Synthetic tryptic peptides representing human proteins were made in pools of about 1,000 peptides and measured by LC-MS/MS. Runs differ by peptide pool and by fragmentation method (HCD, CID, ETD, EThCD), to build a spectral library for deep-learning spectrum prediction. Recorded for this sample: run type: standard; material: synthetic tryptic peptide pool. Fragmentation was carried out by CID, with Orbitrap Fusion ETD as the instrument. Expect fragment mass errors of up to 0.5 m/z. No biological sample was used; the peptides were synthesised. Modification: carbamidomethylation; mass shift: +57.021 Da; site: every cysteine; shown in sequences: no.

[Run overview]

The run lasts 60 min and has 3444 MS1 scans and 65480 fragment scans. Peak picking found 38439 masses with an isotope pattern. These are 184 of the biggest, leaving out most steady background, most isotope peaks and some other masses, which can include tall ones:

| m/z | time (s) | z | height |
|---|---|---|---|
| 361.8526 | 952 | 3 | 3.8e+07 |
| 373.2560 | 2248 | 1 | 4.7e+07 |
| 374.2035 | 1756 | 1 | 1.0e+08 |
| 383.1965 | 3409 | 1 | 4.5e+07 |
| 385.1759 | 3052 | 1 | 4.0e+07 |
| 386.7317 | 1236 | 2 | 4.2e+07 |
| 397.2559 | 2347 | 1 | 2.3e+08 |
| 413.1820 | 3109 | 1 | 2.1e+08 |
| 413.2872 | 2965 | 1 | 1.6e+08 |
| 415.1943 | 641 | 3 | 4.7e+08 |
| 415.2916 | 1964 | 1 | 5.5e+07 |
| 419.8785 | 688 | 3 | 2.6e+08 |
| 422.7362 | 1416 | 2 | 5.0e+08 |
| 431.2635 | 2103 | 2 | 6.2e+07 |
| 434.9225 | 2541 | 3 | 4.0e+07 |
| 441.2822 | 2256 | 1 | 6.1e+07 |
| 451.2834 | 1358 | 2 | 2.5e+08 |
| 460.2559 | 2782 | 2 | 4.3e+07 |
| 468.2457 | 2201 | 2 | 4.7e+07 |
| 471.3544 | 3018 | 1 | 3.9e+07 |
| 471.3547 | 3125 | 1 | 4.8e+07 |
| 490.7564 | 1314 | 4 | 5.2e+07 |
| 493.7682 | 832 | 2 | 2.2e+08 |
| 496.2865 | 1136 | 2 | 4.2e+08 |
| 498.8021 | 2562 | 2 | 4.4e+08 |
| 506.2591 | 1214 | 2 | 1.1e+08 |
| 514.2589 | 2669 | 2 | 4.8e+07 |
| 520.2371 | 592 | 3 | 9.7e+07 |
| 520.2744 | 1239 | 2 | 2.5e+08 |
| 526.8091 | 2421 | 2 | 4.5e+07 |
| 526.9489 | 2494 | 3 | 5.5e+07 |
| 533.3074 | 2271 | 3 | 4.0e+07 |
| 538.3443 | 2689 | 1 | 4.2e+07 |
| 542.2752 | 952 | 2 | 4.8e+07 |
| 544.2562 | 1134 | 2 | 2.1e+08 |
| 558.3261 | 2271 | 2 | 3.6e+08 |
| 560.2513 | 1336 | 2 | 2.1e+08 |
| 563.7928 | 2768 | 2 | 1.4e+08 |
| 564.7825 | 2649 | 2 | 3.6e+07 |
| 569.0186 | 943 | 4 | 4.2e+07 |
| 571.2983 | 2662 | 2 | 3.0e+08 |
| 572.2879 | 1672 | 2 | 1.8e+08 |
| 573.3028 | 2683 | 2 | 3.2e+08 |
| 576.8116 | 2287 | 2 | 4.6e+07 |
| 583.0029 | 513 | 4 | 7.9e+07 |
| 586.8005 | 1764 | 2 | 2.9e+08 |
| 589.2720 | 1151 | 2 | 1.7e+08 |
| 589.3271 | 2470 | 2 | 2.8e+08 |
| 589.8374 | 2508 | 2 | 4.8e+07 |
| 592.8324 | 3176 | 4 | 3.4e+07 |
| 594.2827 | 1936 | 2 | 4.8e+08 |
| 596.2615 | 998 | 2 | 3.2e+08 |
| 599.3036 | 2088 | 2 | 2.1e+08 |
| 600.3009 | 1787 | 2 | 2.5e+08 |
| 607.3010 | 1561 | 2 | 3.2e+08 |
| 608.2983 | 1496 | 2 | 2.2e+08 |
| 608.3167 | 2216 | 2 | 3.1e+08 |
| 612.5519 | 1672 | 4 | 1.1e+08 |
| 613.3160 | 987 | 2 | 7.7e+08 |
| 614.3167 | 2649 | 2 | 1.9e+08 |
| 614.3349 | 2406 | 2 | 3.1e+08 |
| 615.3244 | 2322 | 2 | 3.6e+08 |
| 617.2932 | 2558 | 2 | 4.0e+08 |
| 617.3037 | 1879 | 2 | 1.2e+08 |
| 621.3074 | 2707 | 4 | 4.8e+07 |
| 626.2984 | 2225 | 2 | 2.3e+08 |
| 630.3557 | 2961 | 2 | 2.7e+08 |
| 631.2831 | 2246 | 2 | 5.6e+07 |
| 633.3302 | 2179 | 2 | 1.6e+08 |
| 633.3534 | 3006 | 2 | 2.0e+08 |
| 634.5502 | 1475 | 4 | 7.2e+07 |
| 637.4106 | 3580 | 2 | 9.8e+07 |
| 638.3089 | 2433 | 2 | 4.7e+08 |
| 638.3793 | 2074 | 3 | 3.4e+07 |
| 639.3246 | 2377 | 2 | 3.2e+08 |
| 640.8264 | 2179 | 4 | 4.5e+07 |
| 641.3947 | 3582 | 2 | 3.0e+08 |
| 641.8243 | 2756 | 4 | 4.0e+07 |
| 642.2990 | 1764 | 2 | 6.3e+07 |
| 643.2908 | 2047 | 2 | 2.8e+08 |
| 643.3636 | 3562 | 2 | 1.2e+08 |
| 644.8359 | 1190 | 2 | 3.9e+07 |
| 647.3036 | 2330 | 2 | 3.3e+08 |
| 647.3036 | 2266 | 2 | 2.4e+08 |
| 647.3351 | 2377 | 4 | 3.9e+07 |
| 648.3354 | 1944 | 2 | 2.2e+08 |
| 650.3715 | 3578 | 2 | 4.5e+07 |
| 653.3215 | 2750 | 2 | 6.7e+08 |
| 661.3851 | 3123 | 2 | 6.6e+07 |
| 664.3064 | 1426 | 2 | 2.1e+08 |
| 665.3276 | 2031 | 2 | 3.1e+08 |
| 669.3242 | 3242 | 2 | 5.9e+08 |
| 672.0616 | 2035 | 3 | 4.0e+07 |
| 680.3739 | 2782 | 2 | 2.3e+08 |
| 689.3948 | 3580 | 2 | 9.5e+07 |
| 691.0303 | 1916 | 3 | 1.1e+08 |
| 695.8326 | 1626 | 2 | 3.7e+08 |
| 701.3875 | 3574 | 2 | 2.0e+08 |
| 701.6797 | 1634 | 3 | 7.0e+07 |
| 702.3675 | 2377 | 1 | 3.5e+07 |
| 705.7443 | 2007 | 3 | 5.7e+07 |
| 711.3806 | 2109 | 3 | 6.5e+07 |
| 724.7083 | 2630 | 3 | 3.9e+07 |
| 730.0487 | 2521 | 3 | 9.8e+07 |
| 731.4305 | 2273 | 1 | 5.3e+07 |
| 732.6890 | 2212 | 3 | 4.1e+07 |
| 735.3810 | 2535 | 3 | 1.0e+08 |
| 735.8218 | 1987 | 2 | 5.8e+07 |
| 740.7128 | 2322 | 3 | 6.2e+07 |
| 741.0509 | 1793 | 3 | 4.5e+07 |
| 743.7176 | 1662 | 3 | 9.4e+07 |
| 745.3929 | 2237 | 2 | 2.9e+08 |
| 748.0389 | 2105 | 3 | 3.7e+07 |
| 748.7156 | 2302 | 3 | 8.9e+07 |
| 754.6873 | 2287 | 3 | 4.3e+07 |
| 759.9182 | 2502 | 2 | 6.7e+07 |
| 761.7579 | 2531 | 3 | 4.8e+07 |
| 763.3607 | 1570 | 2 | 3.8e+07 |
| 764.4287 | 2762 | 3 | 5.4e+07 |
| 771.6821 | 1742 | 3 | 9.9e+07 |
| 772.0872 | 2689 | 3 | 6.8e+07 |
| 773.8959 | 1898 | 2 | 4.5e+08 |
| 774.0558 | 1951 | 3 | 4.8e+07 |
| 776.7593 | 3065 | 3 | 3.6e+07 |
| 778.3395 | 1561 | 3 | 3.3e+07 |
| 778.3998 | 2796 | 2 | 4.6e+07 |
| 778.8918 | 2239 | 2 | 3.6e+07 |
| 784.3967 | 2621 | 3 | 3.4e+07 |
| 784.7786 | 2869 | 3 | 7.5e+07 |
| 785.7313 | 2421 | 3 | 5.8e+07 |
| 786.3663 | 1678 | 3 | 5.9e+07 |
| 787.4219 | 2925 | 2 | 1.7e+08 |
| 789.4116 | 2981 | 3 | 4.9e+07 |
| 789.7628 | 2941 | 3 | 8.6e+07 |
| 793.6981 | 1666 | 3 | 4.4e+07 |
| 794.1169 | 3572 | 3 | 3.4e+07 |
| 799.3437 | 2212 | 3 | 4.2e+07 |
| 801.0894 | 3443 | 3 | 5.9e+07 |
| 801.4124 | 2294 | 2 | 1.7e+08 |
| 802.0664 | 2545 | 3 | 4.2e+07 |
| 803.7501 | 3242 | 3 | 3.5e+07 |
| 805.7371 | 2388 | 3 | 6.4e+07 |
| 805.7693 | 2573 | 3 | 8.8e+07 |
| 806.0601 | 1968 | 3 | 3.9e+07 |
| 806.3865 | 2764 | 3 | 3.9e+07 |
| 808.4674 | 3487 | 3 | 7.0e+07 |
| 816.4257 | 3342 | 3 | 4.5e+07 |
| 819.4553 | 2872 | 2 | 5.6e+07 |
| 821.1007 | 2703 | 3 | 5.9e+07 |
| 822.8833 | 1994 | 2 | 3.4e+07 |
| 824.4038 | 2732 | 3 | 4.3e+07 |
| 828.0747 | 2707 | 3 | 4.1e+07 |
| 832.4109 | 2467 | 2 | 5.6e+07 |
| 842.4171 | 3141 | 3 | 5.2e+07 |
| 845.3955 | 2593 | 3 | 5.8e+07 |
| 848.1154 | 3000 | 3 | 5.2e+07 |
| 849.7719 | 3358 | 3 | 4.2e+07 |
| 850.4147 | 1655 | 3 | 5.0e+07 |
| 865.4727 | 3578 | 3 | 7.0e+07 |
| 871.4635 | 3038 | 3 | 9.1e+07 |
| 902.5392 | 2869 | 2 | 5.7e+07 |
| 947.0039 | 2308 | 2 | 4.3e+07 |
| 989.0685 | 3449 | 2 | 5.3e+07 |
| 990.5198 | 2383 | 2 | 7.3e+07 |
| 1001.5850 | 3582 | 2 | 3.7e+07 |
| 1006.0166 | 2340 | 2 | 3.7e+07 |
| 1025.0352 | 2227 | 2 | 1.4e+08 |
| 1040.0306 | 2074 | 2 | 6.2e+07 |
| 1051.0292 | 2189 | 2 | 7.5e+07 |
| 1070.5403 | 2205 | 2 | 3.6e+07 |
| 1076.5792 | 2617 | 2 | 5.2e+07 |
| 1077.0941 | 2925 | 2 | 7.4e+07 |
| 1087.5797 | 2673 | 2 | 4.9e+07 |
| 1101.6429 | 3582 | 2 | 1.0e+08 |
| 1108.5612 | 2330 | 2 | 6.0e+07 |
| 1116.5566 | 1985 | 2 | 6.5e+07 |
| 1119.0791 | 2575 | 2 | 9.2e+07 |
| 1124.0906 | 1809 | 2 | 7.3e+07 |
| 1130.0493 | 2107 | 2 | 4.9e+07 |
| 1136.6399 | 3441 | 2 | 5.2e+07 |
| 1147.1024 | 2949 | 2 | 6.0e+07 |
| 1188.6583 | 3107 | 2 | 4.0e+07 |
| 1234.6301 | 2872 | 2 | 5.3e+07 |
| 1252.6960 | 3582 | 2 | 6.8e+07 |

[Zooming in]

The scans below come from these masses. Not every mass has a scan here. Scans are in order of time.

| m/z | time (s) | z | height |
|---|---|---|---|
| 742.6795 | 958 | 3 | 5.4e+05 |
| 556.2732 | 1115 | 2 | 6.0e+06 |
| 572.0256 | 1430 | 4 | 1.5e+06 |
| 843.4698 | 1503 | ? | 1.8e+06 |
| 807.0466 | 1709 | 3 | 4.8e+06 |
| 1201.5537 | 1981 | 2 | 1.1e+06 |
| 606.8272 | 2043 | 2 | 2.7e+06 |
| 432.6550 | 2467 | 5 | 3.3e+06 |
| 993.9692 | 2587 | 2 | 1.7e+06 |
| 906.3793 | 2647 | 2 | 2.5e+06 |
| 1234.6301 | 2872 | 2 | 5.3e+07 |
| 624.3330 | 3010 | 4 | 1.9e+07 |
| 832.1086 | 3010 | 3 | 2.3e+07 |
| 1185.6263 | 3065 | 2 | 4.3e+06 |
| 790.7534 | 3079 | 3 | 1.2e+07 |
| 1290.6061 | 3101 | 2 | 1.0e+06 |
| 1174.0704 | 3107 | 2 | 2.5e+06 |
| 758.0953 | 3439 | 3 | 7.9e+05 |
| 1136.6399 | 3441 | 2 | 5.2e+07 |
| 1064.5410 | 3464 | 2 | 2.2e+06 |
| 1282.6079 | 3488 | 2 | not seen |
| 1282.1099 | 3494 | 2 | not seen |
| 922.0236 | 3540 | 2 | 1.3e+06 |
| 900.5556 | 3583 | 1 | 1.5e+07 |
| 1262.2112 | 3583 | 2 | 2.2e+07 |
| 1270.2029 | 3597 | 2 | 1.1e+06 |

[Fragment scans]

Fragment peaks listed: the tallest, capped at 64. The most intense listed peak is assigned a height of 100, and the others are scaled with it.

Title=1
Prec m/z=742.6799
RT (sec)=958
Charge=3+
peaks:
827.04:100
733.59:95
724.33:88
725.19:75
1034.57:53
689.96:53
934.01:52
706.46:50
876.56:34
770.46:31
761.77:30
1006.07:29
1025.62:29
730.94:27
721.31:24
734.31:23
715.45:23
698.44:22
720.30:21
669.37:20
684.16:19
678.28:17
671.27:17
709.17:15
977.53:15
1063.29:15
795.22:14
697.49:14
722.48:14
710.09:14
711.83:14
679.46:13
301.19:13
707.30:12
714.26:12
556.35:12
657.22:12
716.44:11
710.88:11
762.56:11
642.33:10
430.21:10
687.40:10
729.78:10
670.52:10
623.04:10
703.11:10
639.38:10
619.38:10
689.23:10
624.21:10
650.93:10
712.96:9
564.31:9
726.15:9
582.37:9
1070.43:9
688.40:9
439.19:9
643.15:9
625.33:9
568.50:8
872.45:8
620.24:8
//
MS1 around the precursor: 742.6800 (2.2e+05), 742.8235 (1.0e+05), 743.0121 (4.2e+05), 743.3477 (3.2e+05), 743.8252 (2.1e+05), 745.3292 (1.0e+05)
Explained peaks: 669.37 [y6], 706.46 [y12++], 770.46 [y13++], 827.04 [y14++], 934.01 [y16++], 977.53 [y17++], 1006.07 [y18++], 1034.57 [y19++], 689.96 [y19+++], 687.40 [b8], 876.56 [y15++ or b17++], 670.52 [y6 isotope]
Best hit: GTGGSDVLQM[Oxidation]QNSEHHGQSIK
Confidence in the match: firm, 99%

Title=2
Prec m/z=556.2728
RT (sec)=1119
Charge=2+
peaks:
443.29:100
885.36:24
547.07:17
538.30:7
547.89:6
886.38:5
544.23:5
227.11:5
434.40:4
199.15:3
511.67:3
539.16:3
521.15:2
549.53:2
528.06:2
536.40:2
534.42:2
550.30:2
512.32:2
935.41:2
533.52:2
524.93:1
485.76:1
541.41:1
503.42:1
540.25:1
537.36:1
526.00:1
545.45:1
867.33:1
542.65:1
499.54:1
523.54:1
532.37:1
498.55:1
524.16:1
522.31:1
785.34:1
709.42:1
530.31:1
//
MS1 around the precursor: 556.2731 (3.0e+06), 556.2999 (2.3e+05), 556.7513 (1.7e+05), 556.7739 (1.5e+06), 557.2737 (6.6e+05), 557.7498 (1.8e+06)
Explained peaks: 885.36 [y9], 443.29 [y9++], 227.11 [b2], 511.67 [b10++], 199.15 [a2], 547.07 [prec-H2O++], 886.38 [y9 isotope]
Best hit: LLPSANHSDSA
Confidence in the match: good, 90%

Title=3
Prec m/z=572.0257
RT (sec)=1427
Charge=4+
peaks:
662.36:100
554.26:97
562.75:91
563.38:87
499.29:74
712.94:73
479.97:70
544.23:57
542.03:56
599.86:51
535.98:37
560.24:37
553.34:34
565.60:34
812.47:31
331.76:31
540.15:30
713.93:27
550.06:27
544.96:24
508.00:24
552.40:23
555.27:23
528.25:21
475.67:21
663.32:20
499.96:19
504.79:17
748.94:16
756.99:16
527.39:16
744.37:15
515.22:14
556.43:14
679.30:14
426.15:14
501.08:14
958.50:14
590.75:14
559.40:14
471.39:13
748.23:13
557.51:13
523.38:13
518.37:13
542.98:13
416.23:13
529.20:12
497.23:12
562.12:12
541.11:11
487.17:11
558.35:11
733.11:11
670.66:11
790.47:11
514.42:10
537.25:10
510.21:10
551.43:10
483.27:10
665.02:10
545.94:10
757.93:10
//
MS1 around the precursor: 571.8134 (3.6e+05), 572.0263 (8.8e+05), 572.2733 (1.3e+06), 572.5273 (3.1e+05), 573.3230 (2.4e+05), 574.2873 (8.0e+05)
Explained peaks: 565.60 [y5], 662.36 [y6], 331.76 [y6++], 790.47 [y7], 599.86 [b10++], 712.94 [b12++], 748.23 [b13++], 812.47 [b14++], 542.03 [b14+++], 544.23 [b4 or y10++], 663.32 [y6 isotope]
Best hit: RHYSPEDEPSPEAQPIAAYK
Confidence in the match: firm, 99%

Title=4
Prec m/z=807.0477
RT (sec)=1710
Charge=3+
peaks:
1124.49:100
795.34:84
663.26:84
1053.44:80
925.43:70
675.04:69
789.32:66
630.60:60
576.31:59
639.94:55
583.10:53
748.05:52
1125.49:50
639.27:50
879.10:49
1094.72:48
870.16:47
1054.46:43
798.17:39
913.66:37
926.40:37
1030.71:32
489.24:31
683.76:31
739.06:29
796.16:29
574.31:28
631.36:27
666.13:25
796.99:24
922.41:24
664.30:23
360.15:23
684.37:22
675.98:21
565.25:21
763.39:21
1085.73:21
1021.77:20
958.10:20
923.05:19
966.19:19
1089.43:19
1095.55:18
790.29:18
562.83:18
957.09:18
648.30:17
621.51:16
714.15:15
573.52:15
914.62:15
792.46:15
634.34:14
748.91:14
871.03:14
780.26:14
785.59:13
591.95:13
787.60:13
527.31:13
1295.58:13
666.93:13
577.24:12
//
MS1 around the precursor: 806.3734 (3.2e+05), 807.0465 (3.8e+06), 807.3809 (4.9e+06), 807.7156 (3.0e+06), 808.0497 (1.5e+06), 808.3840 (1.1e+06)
Explained peaks: 360.15 [y3], 489.24 [y4], 576.31 [y5], 663.26 [y6], 925.43 [y8], 1053.44 [y9], 527.31 [y9++], 1124.49 [y10], 562.83 [y10++], 1089.43 [y20++], 591.95 [b11++], 1295.58 [b12], 648.30 [b12++], 683.76 [b13++], 748.05 [b14++], 879.10 [b16++], 922.41 [b17++], 966.19 [b18++], 1030.71 [b19++], 1094.72 [b20++], 634.34 [b6-NH3], 739.06 [b14-H2O++], 957.09 [b18-H2O++], 1085.73 [b20-H2O++], 577.24 [y5 isotope], 664.30 [y6 isotope], 926.40 [y8 isotope], 1054.46 [y9 isotope], 1125.49 [y10 isotope]
Best hit: QNTLGHNTQTSIAQDFSSEQGR
Confidence in the match: firm, 99%

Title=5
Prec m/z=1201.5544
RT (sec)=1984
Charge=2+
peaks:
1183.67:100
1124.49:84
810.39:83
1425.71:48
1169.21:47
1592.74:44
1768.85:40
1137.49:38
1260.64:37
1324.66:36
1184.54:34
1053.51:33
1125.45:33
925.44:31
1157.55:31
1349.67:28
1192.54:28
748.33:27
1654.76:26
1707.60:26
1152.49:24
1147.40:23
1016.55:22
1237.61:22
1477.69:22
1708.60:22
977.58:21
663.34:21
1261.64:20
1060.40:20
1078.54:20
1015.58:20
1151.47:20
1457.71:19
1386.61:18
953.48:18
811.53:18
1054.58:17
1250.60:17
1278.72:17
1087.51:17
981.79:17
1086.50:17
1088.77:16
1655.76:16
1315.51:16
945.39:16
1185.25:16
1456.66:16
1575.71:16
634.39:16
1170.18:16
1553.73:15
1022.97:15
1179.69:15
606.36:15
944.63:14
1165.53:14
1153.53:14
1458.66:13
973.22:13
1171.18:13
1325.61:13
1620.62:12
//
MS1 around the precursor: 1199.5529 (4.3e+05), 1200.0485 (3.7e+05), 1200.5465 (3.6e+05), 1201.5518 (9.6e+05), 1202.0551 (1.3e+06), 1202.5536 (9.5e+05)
Against scan 4, the neutral mass is about 17.03 Da lighter. The peaks in common include that scan's y6, y8, y9 and y10. Shifted by that mass: that scan's b12 to 1278.72.
Explained peaks: 663.34 [y6], 810.39 [y7], 925.44 [y8], 1053.51 [y9], 1124.49 [y10], 1237.61 [y11], 1324.66 [y12], 1425.71 [y13], 1553.73 [y14], 1654.76 [y15], 1768.85 [y16], 953.48 [y17++], 634.39 [b6], 748.33 [b7], 977.58 [b9], 1078.54 [b10], 1165.53 [b11], 1278.72 [b12], 1349.67 [b13], 1477.69 [b14], 1592.74 [b15], 1260.64 [b12-H2O], 1575.71 [b15-NH3], 606.36 [a6], 1250.60 [a12], 1192.54 [prec-H2O++], 811.53 [y7 isotope], 1054.58 [y9 isotope], 1125.45 [y10 isotope], 1325.61 [y12 isotope], 1655.76 [y15 isotope]
Best hit: [Gln->pyro-Glu]-QNTLGHNTQTSIAQDFSSEQGR
Confidence in the match: firm, 99%

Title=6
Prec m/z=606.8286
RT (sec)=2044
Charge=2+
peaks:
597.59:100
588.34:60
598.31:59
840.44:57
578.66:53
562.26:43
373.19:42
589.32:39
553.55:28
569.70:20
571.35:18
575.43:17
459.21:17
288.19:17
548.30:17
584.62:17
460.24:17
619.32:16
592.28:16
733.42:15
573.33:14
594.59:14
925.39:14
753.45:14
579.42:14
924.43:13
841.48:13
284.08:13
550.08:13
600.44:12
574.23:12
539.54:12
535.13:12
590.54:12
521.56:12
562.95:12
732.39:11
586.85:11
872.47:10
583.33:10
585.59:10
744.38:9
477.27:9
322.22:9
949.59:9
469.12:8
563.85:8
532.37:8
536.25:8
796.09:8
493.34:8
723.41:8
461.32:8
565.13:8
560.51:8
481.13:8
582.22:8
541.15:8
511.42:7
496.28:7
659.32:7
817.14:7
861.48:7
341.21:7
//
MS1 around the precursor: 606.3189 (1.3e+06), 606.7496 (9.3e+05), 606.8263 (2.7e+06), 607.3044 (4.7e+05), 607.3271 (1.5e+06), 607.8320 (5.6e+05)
Explained peaks: 373.19 [y3], 460.24 [y4], 588.34 [y5], 744.38 [y6], 872.47 [y7], 493.34 [y8++], 578.66 [y10++], 341.21 [b4], 753.45 [b7], 840.44 [b8], 562.26 [b10++], 597.59 [prec-H2O++], 841.48 [b8 isotope]
Best hit: GLGLQRQSPWA
Confidence in the match: firm, 99%

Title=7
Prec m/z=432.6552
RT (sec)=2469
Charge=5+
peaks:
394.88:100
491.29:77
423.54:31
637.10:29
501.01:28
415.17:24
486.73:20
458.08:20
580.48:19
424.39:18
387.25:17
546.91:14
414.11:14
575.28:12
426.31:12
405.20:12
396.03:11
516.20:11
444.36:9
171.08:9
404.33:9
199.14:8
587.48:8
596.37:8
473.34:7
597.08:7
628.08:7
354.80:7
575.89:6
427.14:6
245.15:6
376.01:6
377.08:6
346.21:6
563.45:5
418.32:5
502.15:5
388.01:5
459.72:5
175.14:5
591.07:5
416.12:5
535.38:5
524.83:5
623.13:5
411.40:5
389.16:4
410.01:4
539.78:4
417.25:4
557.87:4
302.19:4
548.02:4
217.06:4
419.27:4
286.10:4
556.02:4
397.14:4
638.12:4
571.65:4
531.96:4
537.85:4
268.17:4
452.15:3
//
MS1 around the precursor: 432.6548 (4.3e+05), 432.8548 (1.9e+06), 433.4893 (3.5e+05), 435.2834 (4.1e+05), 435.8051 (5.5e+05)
Explained peaks: 175.14 [y1], 394.88 [y6++], 501.01 [y8++], 199.14 [b2], 516.20 [b10++], 580.48 [b11++], 637.10 [b12++], 171.08 [a2], 444.36 [y7++ or a5]
Best hit: VVSSVVHPLLQLVPHLHER
Confidence in the match: firm, 99%

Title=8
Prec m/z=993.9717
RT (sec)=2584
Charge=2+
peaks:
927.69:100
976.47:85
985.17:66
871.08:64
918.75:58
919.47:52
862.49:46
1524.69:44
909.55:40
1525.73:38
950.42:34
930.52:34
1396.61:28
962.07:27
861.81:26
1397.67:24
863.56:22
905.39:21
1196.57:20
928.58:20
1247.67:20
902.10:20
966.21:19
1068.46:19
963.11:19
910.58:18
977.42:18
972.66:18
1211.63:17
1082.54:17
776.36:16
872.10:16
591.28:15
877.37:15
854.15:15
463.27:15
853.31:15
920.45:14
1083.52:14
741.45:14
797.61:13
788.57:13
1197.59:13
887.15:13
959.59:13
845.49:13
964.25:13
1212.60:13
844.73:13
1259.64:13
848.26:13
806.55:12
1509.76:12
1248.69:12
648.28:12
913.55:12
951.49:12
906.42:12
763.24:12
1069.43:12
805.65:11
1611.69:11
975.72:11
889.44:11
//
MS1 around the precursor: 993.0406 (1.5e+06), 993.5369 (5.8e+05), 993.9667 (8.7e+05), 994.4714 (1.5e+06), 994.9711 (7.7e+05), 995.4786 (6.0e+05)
Explained peaks: 463.27 [y4], 591.28 [y5], 919.47 [y8], 1082.54 [y9], 1211.63 [y10], 1509.76 [y13], 648.28 [b6], 776.36 [b7], 905.39 [b8], 1068.46 [b9], 1196.57 [b10], 1396.61 [b12], 1524.69 [b13], 1611.69 [b14], 871.08 [b15++], 927.69 [b16++], 877.37 [a8], 985.17 [prec-H2O++], 906.42 [b8 isotope], 920.45 [y8 isotope], 1069.43 [b9 isotope], 1083.52 [y9 isotope], 1197.59 [b10 isotope], 1212.60 [y10 isotope], 1397.67 [b12 isotope], 1525.73 [b13 isotope]
Best hit: NFDTGLQEYKSLQSELD
Confidence in the match: firm, 99%

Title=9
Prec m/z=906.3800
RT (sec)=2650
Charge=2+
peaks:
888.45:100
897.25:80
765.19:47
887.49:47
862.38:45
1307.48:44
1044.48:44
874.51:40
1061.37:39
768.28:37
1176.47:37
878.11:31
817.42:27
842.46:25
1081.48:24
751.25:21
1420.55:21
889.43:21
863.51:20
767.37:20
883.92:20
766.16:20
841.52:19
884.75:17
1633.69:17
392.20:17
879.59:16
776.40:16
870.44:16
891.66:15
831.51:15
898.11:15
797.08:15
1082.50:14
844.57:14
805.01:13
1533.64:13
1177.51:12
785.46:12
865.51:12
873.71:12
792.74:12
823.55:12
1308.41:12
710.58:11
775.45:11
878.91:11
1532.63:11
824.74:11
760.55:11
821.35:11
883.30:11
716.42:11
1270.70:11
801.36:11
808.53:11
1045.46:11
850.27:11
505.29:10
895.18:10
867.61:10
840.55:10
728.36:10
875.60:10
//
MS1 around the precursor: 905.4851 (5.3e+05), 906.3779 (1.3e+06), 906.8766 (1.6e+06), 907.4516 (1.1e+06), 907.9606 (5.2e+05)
Explained peaks: 768.28 [y6], 1061.37 [y9], 1176.47 [y10], 1307.48 [y11], 1420.55 [y12], 1533.64 [y13], 392.20 [b3], 505.29 [b4], 751.25 [b6], 1044.48 [b9], 1270.70 [b11], 1532.63 [b13], 1633.69 [b14], 817.42 [b14++], 897.25 [prec-H2O++], 1045.46 [b9 isotope], 1177.51 [y10 isotope], 1308.41 [y11 isotope]
Best hit: FMILMDGVHPEM[Oxidation]DTC
Confidence in the match: firm, 99%

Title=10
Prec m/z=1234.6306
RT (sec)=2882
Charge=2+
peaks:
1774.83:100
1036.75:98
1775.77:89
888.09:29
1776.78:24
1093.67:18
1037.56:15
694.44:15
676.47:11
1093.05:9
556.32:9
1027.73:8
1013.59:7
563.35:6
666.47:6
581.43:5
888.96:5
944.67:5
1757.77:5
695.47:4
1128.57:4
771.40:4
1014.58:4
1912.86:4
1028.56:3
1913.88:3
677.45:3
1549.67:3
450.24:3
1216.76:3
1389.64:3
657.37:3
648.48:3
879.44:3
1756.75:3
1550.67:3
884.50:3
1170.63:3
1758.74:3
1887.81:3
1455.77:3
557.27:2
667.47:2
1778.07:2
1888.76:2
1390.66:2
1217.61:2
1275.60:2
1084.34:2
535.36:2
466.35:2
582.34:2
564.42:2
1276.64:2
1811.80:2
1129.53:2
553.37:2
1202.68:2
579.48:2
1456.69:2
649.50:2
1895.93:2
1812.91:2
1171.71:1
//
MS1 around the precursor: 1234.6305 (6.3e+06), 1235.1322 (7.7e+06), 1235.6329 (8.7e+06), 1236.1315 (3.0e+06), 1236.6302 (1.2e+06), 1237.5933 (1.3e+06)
Explained peaks: 556.32 [y5], 657.37 [y6], 771.40 [y7], 884.50 [y8], 1013.59 [y9], 1128.57 [y10], 1275.60 [y11], 1389.64 [y12], 1549.67 [y13], 1774.83 [y15], 888.09 [y15++], 1887.81 [y16], 944.67 [y16++], 1036.75 [y18++], 1093.05 [y19++], 581.43 [b6], 694.44 [b7], 1455.77 [b13], 1912.86 [b17], 1756.75 [y15-H2O], 1757.77 [y15-NH3], 563.35 [b6-H2O], 676.47 [b7-H2O], 1895.93 [b17-NH3], 666.47 [a7], 557.27 [y5 isotope], 564.42 [b6-H2O isotope], 582.34 [b6 isotope], 1014.58 [y9 isotope], 1129.53 [y10 isotope], 1276.64 [y11 isotope], 1390.66 [y12 isotope], 1456.69 [b13 isotope], 1550.67 [y13 isotope], 1758.74 [y15-NH3 isotope], 1775.77 [y15 isotope], 1888.76 [y16 isotope], 1913.88 [b17 isotope]
Best hit: LGILPSIPQCNFDELNTPQSPK
Confidence in the match: firm, 99%

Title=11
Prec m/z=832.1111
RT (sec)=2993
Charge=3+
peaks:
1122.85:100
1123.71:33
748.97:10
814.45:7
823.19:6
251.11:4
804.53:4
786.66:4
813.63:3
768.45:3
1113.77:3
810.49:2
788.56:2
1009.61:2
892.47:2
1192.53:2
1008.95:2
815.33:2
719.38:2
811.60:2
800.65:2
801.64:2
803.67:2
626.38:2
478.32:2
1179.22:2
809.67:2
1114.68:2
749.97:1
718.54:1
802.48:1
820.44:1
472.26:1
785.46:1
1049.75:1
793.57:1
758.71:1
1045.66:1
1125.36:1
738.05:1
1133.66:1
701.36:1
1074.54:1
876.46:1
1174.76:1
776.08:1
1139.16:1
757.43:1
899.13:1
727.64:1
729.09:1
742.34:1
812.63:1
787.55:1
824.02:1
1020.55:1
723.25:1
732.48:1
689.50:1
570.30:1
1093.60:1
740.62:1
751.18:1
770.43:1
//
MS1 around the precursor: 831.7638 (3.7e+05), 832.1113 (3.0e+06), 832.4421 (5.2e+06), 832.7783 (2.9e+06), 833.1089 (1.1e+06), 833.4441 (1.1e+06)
Explained peaks: 892.47 [y8], 1122.85 [y20++], 748.97 [y20+++], 786.66 [y21+++], 251.11 [b2], 1008.95 [b18++], 1113.77 [y20-H2O++]
Best hit: HLPGPQQQAFKELQGLEDFIAK
Confidence in the match: firm, 99%

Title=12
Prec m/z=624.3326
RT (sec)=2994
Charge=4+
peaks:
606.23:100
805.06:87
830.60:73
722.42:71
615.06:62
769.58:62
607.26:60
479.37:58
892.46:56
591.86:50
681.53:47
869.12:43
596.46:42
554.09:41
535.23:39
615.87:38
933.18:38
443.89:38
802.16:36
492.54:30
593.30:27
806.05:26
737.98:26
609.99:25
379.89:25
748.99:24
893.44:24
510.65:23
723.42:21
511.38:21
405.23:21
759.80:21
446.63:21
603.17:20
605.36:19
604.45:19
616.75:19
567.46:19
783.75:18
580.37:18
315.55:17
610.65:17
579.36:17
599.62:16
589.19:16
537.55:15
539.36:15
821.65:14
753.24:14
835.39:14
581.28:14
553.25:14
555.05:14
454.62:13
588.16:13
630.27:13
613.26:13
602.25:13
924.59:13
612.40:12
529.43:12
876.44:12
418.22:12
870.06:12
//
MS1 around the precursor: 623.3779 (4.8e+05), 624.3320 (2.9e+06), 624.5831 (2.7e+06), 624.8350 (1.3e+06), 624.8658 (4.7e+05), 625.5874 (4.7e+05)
Explained peaks: 593.30 [y5], 722.42 [y6], 835.39 [y7], 892.46 [y8], 567.46 [y10++], 769.58 [y13++], 805.06 [y14++], 869.12 [y15++], 933.18 [y16++], 405.23 [b4], 630.27 [b6], 379.89 [b7++], 443.89 [b8++], 479.37 [b9++], 681.53 [b12++], 737.98 [b13++], 492.54 [b13+++], 802.16 [b14++], 535.23 [b14+++], 830.60 [b15++], 554.09 [b15+++], 591.86 [b16+++], 612.40 [b6-H2O], 613.26 [b6-NH3], 723.42 [y6 isotope], 893.44 [y8 isotope]
Best hit: HLPGPQQQAFKELQGLEDFIAK
Confidence in the match: firm, 99%

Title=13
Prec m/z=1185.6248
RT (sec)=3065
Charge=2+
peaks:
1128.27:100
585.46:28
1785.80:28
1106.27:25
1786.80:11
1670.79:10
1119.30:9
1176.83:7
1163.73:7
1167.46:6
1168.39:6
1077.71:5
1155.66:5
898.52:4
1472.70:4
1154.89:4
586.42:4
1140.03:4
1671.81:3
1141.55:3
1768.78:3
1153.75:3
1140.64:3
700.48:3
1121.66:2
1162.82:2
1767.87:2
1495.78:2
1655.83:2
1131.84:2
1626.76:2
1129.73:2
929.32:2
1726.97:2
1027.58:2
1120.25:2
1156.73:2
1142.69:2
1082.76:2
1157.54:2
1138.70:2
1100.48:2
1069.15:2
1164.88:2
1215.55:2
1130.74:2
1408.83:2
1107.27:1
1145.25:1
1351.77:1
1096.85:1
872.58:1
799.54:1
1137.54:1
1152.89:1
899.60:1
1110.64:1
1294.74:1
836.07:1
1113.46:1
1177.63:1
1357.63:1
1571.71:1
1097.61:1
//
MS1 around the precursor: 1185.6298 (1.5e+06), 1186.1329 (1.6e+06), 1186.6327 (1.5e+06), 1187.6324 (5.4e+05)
Explained peaks: 585.46 [y5], 700.48 [y6], 799.54 [y7], 898.52 [y8], 1027.58 [y9], 1155.66 [y10], 1077.71 [y20++], 1128.27 [y21++], 1215.55 [b12], 1472.70 [b14], 1571.71 [b15], 1670.79 [b16], 1785.80 [b17], 1495.78 [y14-NH3], 1655.83 [y15-NH3], 1726.97 [y16-NH3], 1119.30 [y21-H2O++], 1767.87 [b17-H2O], 1768.78 [b17-NH3], 1176.83 [prec-H2O++], 586.42 [y5 isotope], 899.60 [y8 isotope], 1156.73 [y10 isotope], 1671.81 [b16 isotope], 1786.80 [b17 isotope]
Best hit: DTPLSLACSGGRQEVVDLLLAR
Confidence in the match: good, 90%

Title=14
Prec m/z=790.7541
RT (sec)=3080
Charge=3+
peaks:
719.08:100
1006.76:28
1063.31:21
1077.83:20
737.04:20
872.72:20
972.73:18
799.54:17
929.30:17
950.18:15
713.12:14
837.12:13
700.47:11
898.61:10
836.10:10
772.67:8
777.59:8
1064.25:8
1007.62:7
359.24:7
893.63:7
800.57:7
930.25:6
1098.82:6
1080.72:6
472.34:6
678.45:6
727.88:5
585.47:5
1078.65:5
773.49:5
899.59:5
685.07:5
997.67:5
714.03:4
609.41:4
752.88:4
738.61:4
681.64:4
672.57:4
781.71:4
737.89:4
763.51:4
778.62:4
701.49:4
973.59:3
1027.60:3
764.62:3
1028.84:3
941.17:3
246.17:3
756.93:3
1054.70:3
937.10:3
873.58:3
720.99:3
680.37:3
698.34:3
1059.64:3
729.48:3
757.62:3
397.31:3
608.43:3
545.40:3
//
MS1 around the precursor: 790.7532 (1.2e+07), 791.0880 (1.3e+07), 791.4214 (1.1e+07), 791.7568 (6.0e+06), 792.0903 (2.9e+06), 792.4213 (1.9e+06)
The same neutral mass as scan 13, at another charge and at about the same time. The peaks in common include scan 13's y5, y6, y7, y8, y9 and y20++.
Explained peaks: 246.17 [y2], 359.24 [y3], 472.34 [y4], 585.47 [y5], 700.47 [y6], 799.54 [y7], 898.61 [y8], 1027.60 [y9], 685.07 [y12++], 756.93 [y14++], 837.12 [y15++], 872.72 [y16++], 929.30 [y17++], 972.73 [y18++], 1077.83 [y20++], 719.08 [y20+++], 698.34 [b7], 1059.64 [b11], 608.43 [b12++], 672.57 [b13++], 737.04 [b14++], 836.10 [b16++], 893.63 [b17++], 950.18 [b18++], 1006.76 [b19++], 1063.31 [b20++], 1098.82 [b21++], 609.41 [b6-H2O], 777.59 [b15-H2O++], 701.49 [y6 isotope], 800.57 [y7 isotope], 899.59 [y8 isotope]
Best hit: DTPLSLACSGGRQEVVDLLLAR
Confidence in the match: firm, 99%

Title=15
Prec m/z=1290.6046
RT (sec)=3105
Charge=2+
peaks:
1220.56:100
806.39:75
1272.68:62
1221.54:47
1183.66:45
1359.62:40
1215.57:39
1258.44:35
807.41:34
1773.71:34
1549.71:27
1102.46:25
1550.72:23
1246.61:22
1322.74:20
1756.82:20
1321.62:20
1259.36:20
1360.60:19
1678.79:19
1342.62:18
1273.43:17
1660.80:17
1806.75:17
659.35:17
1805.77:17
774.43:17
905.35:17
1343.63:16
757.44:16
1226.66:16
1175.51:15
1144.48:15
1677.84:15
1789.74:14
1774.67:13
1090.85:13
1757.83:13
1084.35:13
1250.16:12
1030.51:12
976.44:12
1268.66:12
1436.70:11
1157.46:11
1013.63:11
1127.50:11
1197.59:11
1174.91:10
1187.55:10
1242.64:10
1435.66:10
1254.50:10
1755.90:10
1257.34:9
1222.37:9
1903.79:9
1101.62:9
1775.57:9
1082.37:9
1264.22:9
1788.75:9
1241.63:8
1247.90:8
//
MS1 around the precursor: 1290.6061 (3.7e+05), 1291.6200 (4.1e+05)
Explained peaks: 659.35 [y5], 806.39 [y6], 905.35 [y7], 976.44 [y8], 1220.56 [y10], 1321.62 [y11], 1435.66 [y12], 1549.71 [y13], 1677.84 [y14], 1805.77 [y15], 1183.66 [y19++], 774.43 [b6], 1030.51 [b8], 1144.48 [b9], 1258.44 [b10], 1359.62 [b11], 1773.71 [b15], 1788.75 [y15-NH3], 757.44 [b6-NH3], 1127.50 [b9-NH3], 1241.63 [b10-NH3], 1342.62 [b11-NH3], 1755.90 [b15-H2O], 1756.82 [b15-NH3], 1903.79 [b16-NH3], 807.41 [y6 isotope], 1221.54 [y10 isotope], 1259.36 [b10 isotope], 1322.74 [y11 isotope], 1343.63 [b11-NH3 isotope], 1360.60 [b11 isotope], 1436.70 [y12 isotope], 1550.72 [y13 isotope], 1678.79 [y14 isotope], 1757.83 [b15-NH3 isotope], 1774.67 [b15 isotope], 1806.75 [y15 isotope]
Best hit: NVWFNIQQNNTPM[Oxidation]AVFFDYSK with an M+1 precursor
Confidence in the match: tentative, 55%
Not ruled out: NVWFNIQQNN[Deamidated]TPM[Oxidation]AVFFDYSK (speculative, 35%); NVWFNIQQN[Deamidated]NTPM[Oxidation]AVFFDYSK (speculative, 5%)
The extra dalton could be deamidation or an isotope peak.

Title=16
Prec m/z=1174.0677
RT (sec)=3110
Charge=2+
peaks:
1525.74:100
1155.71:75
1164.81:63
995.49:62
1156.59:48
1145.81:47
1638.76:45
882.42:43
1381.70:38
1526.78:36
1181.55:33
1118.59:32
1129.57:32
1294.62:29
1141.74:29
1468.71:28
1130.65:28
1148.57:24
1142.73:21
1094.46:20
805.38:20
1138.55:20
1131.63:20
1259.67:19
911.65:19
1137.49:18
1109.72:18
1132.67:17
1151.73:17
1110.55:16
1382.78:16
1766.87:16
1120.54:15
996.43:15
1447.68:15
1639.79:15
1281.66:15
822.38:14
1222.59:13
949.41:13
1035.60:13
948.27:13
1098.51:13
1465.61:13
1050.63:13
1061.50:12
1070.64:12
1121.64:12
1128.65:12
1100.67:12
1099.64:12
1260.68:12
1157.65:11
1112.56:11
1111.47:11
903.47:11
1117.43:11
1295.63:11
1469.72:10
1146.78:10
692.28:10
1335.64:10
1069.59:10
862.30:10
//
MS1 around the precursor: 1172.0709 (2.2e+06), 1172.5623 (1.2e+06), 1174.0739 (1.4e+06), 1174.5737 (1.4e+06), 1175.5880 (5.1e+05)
Explained peaks: 882.42 [y7], 995.49 [y8], 1094.46 [y9], 1181.55 [y10], 1294.62 [y11], 1381.70 [y12], 1468.71 [y13], 1525.74 [y14], 1638.76 [y15], 1766.87 [y16], 1100.67 [y20++], 822.38 [b7], 1465.61 [b14], 692.28 [b6-NH3], 805.38 [b7-NH3], 862.30 [b8-NH3], 949.41 [b9-NH3], 1148.57 [b11-H2O], 1335.64 [b13-NH3], 1447.68 [b14-H2O], 1138.55 [a11], 1164.81 [prec-H2O++], 996.43 [y8 isotope], 1295.63 [y11 isotope], 1382.78 [y12 isotope], 1469.72 [y13 isotope], 1526.78 [y14 isotope], 1639.79 [y15 isotope]
Best hit: FGDNFQLGSSISVICEEGFIK
Confidence in the match: firm, 99%

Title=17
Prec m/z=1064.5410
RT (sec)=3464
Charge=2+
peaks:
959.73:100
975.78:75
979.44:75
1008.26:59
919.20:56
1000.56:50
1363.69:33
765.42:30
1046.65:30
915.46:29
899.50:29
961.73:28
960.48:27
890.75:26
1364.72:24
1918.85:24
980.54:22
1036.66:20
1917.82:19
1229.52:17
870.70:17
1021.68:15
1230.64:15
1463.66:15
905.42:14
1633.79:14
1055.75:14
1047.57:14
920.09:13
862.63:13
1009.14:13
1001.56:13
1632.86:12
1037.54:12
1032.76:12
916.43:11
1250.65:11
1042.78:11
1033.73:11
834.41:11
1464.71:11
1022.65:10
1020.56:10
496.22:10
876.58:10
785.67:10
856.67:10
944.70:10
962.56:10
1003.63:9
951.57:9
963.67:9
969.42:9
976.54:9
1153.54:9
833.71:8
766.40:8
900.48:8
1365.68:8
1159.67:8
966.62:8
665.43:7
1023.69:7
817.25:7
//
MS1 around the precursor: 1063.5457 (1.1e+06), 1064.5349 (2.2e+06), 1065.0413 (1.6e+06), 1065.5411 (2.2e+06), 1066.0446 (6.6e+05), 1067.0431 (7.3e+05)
Explained peaks: 496.22 [y4], 765.42 [y7], 969.42 [y9], 1229.52 [y11], 1463.66 [y13], 862.63 [y15++], 1917.82 [y17], 959.73 [y17++], 1008.26 [y18++], 665.43 [b6], 899.50 [b8], 1159.67 [b10], 1363.69 [b12], 1632.86 [b15], 817.25 [b15++], 919.20 [b17++], 975.78 [b18++], 966.62 [b18-H2O++], 1055.75 [prec-H2O++], 766.40 [y7 isotope], 900.48 [b8 isotope], 1230.64 [y11 isotope], 1364.72 [b12 isotope], 1464.71 [y13 isotope], 1633.79 [b15 isotope], 1918.85 [y17 isotope]
Best hit: LPPPLFPHPYGFPTAFGLC
Confidence in the match: firm, 99%

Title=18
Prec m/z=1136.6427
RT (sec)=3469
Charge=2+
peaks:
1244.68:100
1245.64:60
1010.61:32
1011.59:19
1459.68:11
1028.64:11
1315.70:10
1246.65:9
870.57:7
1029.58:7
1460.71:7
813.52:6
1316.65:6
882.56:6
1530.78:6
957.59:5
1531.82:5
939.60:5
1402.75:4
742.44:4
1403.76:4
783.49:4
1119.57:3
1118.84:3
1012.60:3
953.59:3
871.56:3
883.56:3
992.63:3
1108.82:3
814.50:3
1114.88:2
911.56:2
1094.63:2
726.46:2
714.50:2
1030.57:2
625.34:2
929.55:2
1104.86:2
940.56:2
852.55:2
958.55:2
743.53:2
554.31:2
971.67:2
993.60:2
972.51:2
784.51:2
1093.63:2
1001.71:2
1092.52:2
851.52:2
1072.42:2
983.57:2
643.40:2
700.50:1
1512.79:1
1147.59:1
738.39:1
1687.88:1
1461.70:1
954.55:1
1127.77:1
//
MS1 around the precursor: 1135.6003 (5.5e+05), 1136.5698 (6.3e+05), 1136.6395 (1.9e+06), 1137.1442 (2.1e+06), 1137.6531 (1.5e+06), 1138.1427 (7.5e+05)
Explained peaks: 554.31 [y4], 738.39 [y6], 851.52 [y7], 1147.59 [y10], 1244.68 [y11], 1315.70 [y12], 1402.75 [y13], 1459.68 [y14], 1530.78 [y15], 643.40 [b6], 742.44 [b7], 813.52 [b8], 870.57 [b9], 957.59 [b10], 1028.64 [b11], 1512.79 [y15-H2O], 852.55 [b9-H2O], 939.60 [b10-H2O], 1010.61 [b11-H2O], 714.50 [a7], 929.55 [a10], 743.53 [b7 isotope], 814.50 [b8 isotope], 871.56 [b9 isotope], 958.55 [b10 isotope], 1011.59 [b11-H2O isotope], 1029.58 [b11 isotope], 1245.64 [y11 isotope], 1316.65 [y12 isotope], 1460.71 [y14 isotope], 1531.82 [y15 isotope]
Best hit: LVFLLGVAGSAPPAQLLAYESR
Confidence in the match: firm, 99%

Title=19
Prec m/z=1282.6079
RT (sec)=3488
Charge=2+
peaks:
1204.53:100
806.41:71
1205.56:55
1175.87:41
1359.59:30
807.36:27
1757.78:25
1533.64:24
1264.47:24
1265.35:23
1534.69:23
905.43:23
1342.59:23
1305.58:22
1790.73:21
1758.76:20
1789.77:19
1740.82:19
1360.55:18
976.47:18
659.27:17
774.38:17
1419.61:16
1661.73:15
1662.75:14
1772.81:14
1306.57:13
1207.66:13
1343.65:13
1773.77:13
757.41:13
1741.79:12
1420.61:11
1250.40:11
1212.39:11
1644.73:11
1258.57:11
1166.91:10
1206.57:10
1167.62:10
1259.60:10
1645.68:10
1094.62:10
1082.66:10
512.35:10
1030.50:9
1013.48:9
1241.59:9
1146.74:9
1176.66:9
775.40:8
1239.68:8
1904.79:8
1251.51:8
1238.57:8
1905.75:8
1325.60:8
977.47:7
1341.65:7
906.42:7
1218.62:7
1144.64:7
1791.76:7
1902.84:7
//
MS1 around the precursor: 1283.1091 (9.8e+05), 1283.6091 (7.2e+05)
Explained peaks: 512.35 [y4], 659.27 [y5], 806.41 [y6], 905.43 [y7], 976.47 [y8], 1204.53 [y10], 1305.58 [y11], 1419.61 [y12], 1533.64 [y13], 1661.73 [y14], 1789.77 [y15], 1902.84 [y16], 1082.66 [y18++], 1175.87 [y19++], 774.38 [b6], 1030.50 [b8], 1144.64 [b9], 1258.57 [b10], 1359.59 [b11], 1757.78 [b15], 1904.79 [b16], 1644.73 [y14-NH3], 1772.81 [y15-NH3], 757.41 [b6-NH3], 1013.48 [b8-NH3], 1241.59 [b10-NH3], 1341.65 [b11-H2O], 1342.59 [b11-NH3], 1740.82 [b15-NH3], 775.40 [b6 isotope], 807.36 [y6 isotope], 906.42 [y7 isotope], 977.47 [y8 isotope], 1205.56 [y10 isotope], 1259.60 [b10 isotope], 1306.57 [y11 isotope], 1343.65 [b11-NH3 isotope], 1360.55 [b11 isotope], 1420.61 [y12 isotope], 1534.69 [y13 isotope], 1645.68 [y14-NH3 isotope], 1662.75 [y14 isotope], 1741.79 [b15-NH3 isotope], 1758.76 [b15 isotope], 1773.77 [y15-NH3 isotope], 1790.73 [y15 isotope], 1905.75 [b16 isotope]
Best hit: NVWFNIQQNNTPMAVFFDYSK with an M+1 precursor
Confidence in the match: good, 90%

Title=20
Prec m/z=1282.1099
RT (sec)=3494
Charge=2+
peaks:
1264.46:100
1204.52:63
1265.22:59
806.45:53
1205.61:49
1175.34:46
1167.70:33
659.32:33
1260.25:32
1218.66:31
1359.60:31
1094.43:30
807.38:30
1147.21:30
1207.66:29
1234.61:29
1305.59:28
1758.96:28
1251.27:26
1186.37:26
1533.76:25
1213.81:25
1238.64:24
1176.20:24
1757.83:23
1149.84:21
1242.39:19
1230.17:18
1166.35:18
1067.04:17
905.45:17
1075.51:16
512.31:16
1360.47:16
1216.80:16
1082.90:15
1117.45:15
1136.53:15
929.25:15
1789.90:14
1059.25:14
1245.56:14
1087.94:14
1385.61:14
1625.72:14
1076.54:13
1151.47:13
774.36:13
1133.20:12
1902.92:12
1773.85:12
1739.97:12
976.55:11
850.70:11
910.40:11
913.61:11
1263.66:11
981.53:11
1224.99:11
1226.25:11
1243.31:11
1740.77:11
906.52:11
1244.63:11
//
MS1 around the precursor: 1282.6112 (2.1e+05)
Explained peaks: 512.31 [y4], 659.32 [y5], 806.45 [y6], 905.45 [y7], 976.55 [y8], 1204.52 [y10], 1305.59 [y11], 1533.76 [y13], 1789.90 [y15], 1902.92 [y16], 1175.34 [y19++], 1224.99 [y20++], 774.36 [b6], 1359.60 [b11], 1757.83 [b15], 807.38 [y6 isotope], 906.52 [y7 isotope], 1205.61 [y10 isotope], 1360.47 [b11 isotope], 1758.96 [b15 isotope]
Best hit: NVWFNIQQNNTPMAVFFDYSK
Confidence in the match: firm, 99%

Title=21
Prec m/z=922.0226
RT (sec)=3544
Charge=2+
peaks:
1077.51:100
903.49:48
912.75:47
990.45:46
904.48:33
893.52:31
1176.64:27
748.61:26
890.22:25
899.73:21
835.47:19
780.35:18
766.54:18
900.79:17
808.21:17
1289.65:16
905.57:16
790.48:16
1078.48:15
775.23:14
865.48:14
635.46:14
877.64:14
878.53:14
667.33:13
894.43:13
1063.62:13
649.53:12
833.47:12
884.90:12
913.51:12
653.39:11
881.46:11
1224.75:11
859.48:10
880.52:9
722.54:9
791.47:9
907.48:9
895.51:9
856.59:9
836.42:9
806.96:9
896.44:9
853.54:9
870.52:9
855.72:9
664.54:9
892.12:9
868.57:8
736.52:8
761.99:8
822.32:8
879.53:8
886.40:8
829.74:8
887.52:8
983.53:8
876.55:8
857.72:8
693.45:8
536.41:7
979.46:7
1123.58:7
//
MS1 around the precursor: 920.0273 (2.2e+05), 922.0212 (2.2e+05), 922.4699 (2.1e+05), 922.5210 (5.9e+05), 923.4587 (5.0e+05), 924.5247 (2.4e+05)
Explained peaks: 780.35 [y6], 893.52 [y7], 990.45 [y8], 1077.51 [y9], 1176.64 [y10], 1289.65 [y11], 865.48 [y15++], 766.54 [b7], 853.54 [b8], 1063.62 [b10], 536.41 [b5-H2O], 649.53 [b6-H2O], 748.61 [b7-H2O], 835.47 [b8-H2O], 667.33 [y5 or b6], 912.75 [prec-H2O++], 836.42 [b8-H2O isotope], 894.43 [y7 isotope], 1078.48 [y9 isotope]
Best hit: LLTILLVSPILM[Oxidation]HSNY
Confidence in the match: firm, 99%

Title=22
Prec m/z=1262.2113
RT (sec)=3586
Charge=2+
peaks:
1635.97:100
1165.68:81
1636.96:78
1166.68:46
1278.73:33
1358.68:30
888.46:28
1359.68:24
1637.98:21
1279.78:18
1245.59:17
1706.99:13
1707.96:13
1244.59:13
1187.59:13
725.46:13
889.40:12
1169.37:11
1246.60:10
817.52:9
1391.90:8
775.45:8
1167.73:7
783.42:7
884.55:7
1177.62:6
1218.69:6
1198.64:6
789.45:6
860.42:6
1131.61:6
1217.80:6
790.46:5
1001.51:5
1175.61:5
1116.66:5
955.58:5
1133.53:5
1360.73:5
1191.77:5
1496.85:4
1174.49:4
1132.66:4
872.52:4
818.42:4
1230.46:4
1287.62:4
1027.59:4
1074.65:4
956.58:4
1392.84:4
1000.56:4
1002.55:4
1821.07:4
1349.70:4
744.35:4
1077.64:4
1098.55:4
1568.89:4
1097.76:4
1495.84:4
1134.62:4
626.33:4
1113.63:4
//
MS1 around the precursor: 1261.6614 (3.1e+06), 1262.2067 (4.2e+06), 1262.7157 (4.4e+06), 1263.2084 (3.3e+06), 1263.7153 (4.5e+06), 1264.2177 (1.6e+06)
Explained peaks: 783.42 [y7], 884.55 [y8], 955.58 [y9], 1165.68 [y11], 1278.73 [y12], 1391.90 [y13], 1635.97 [y15], 1706.99 [y16], 817.52 [b6], 888.46 [b7], 1245.59 [b10], 1358.68 [b11], 1568.89 [b13], 789.45 [a6], 860.42 [a7], 818.42 [b6 isotope], 889.40 [b7 isotope], 1166.68 [y11 isotope], 1246.60 [b10 isotope], 1279.78 [y12 isotope], 1359.68 [b11 isotope], 1392.84 [y13 isotope], 1636.96 [y15 isotope], 1707.96 [y16 isotope]
Best hit: YVYMFLAPFLLPIATPLVAVER
Confidence in the match: good, 90%

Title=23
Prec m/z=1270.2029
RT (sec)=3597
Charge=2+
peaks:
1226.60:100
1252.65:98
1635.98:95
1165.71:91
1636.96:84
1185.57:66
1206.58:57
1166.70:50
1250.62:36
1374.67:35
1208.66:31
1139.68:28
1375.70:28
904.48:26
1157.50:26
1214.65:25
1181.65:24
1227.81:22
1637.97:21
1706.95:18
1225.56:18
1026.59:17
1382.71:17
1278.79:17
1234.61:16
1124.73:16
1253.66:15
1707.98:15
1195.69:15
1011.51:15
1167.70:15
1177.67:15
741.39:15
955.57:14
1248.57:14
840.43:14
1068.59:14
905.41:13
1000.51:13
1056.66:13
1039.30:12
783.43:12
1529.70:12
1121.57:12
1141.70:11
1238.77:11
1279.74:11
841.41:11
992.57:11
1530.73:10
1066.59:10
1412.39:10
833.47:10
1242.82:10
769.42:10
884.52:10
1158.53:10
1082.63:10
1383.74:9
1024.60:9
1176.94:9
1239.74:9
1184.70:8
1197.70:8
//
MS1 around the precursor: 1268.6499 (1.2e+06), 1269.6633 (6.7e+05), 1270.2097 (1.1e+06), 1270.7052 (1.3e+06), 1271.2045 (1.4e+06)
Compared with scan 22, this peptide measures about 15.98 Da heavier. Shared peaks include scan 22's y7, y8, y9, y11, y12, y15 and y16. Shifted by that mass: scan 22's b6 to 833.47, b7 to 904.48, b11 to 1374.67.
Explained peaks: 783.43 [y7], 884.52 [y8], 955.57 [y9], 1068.59 [y10], 1165.71 [y11], 1278.79 [y12], 1635.98 [y15], 1706.95 [y16], 833.47 [b6], 904.48 [b7], 1374.67 [b11], 905.41 [b7 isotope], 1166.70 [y11 isotope], 1279.74 [y12 isotope], 1375.70 [b11 isotope], 1636.96 [y15 isotope], 1707.98 [y16 isotope]
Best hit: YVYM[Oxidation]FLAPFLLPIATPLVAVER
Confidence in the match: good, 90%

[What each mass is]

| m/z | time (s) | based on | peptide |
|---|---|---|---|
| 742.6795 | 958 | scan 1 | GTGGSDVLQM[Oxidation]QNSEHHGQSIK |
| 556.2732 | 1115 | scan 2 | LLPSANHSDSA |
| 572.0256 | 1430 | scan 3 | RHYSPEDEPSPEAQPIAAYK |
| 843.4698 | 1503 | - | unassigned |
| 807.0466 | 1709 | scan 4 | QNTLGHNTQTSIAQDFSSEQGR |
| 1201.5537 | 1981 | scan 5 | [Gln->pyro-Glu]-QNTLGHNTQTSIAQDFSSEQGR |
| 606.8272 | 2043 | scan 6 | GLGLQRQSPWA |
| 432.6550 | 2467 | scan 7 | VVSSVVHPLLQLVPHLHER |
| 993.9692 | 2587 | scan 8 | NFDTGLQEYKSLQSELD |
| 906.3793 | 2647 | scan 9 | FMILMDGVHPEM[Oxidation]DTC |
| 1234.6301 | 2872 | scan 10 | LGILPSIPQCNFDELNTPQSPK |
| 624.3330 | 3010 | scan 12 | HLPGPQQQAFKELQGLEDFIAK |
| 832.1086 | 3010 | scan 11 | HLPGPQQQAFKELQGLEDFIAK |
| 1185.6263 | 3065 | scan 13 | DTPLSLACSGGRQEVVDLLLAR |
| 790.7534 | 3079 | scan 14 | DTPLSLACSGGRQEVVDLLLAR |
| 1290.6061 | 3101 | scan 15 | NVWFNIQQNNTPM[Oxidation]AVFFDYSK with an M+1 precursor (uncertain) |
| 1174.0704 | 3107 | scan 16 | FGDNFQLGSSISVICEEGFIK |
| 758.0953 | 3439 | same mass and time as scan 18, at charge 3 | LVFLLGVAGSAPPAQLLAYESR |
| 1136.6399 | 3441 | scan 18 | LVFLLGVAGSAPPAQLLAYESR |
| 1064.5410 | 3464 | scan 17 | LPPPLFPHPYGFPTAFGLC |
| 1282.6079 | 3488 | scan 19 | NVWFNIQQNNTPMAVFFDYSK with an M+1 precursor |
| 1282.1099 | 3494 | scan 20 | NVWFNIQQNNTPMAVFFDYSK |
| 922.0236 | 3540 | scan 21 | LLTILLVSPILM[Oxidation]HSNY |
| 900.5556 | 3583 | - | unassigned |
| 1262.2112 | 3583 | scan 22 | YVYMFLAPFLLPIATPLVAVER |
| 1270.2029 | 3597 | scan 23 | YVYM[Oxidation]FLAPFLLPIATPLVAVER |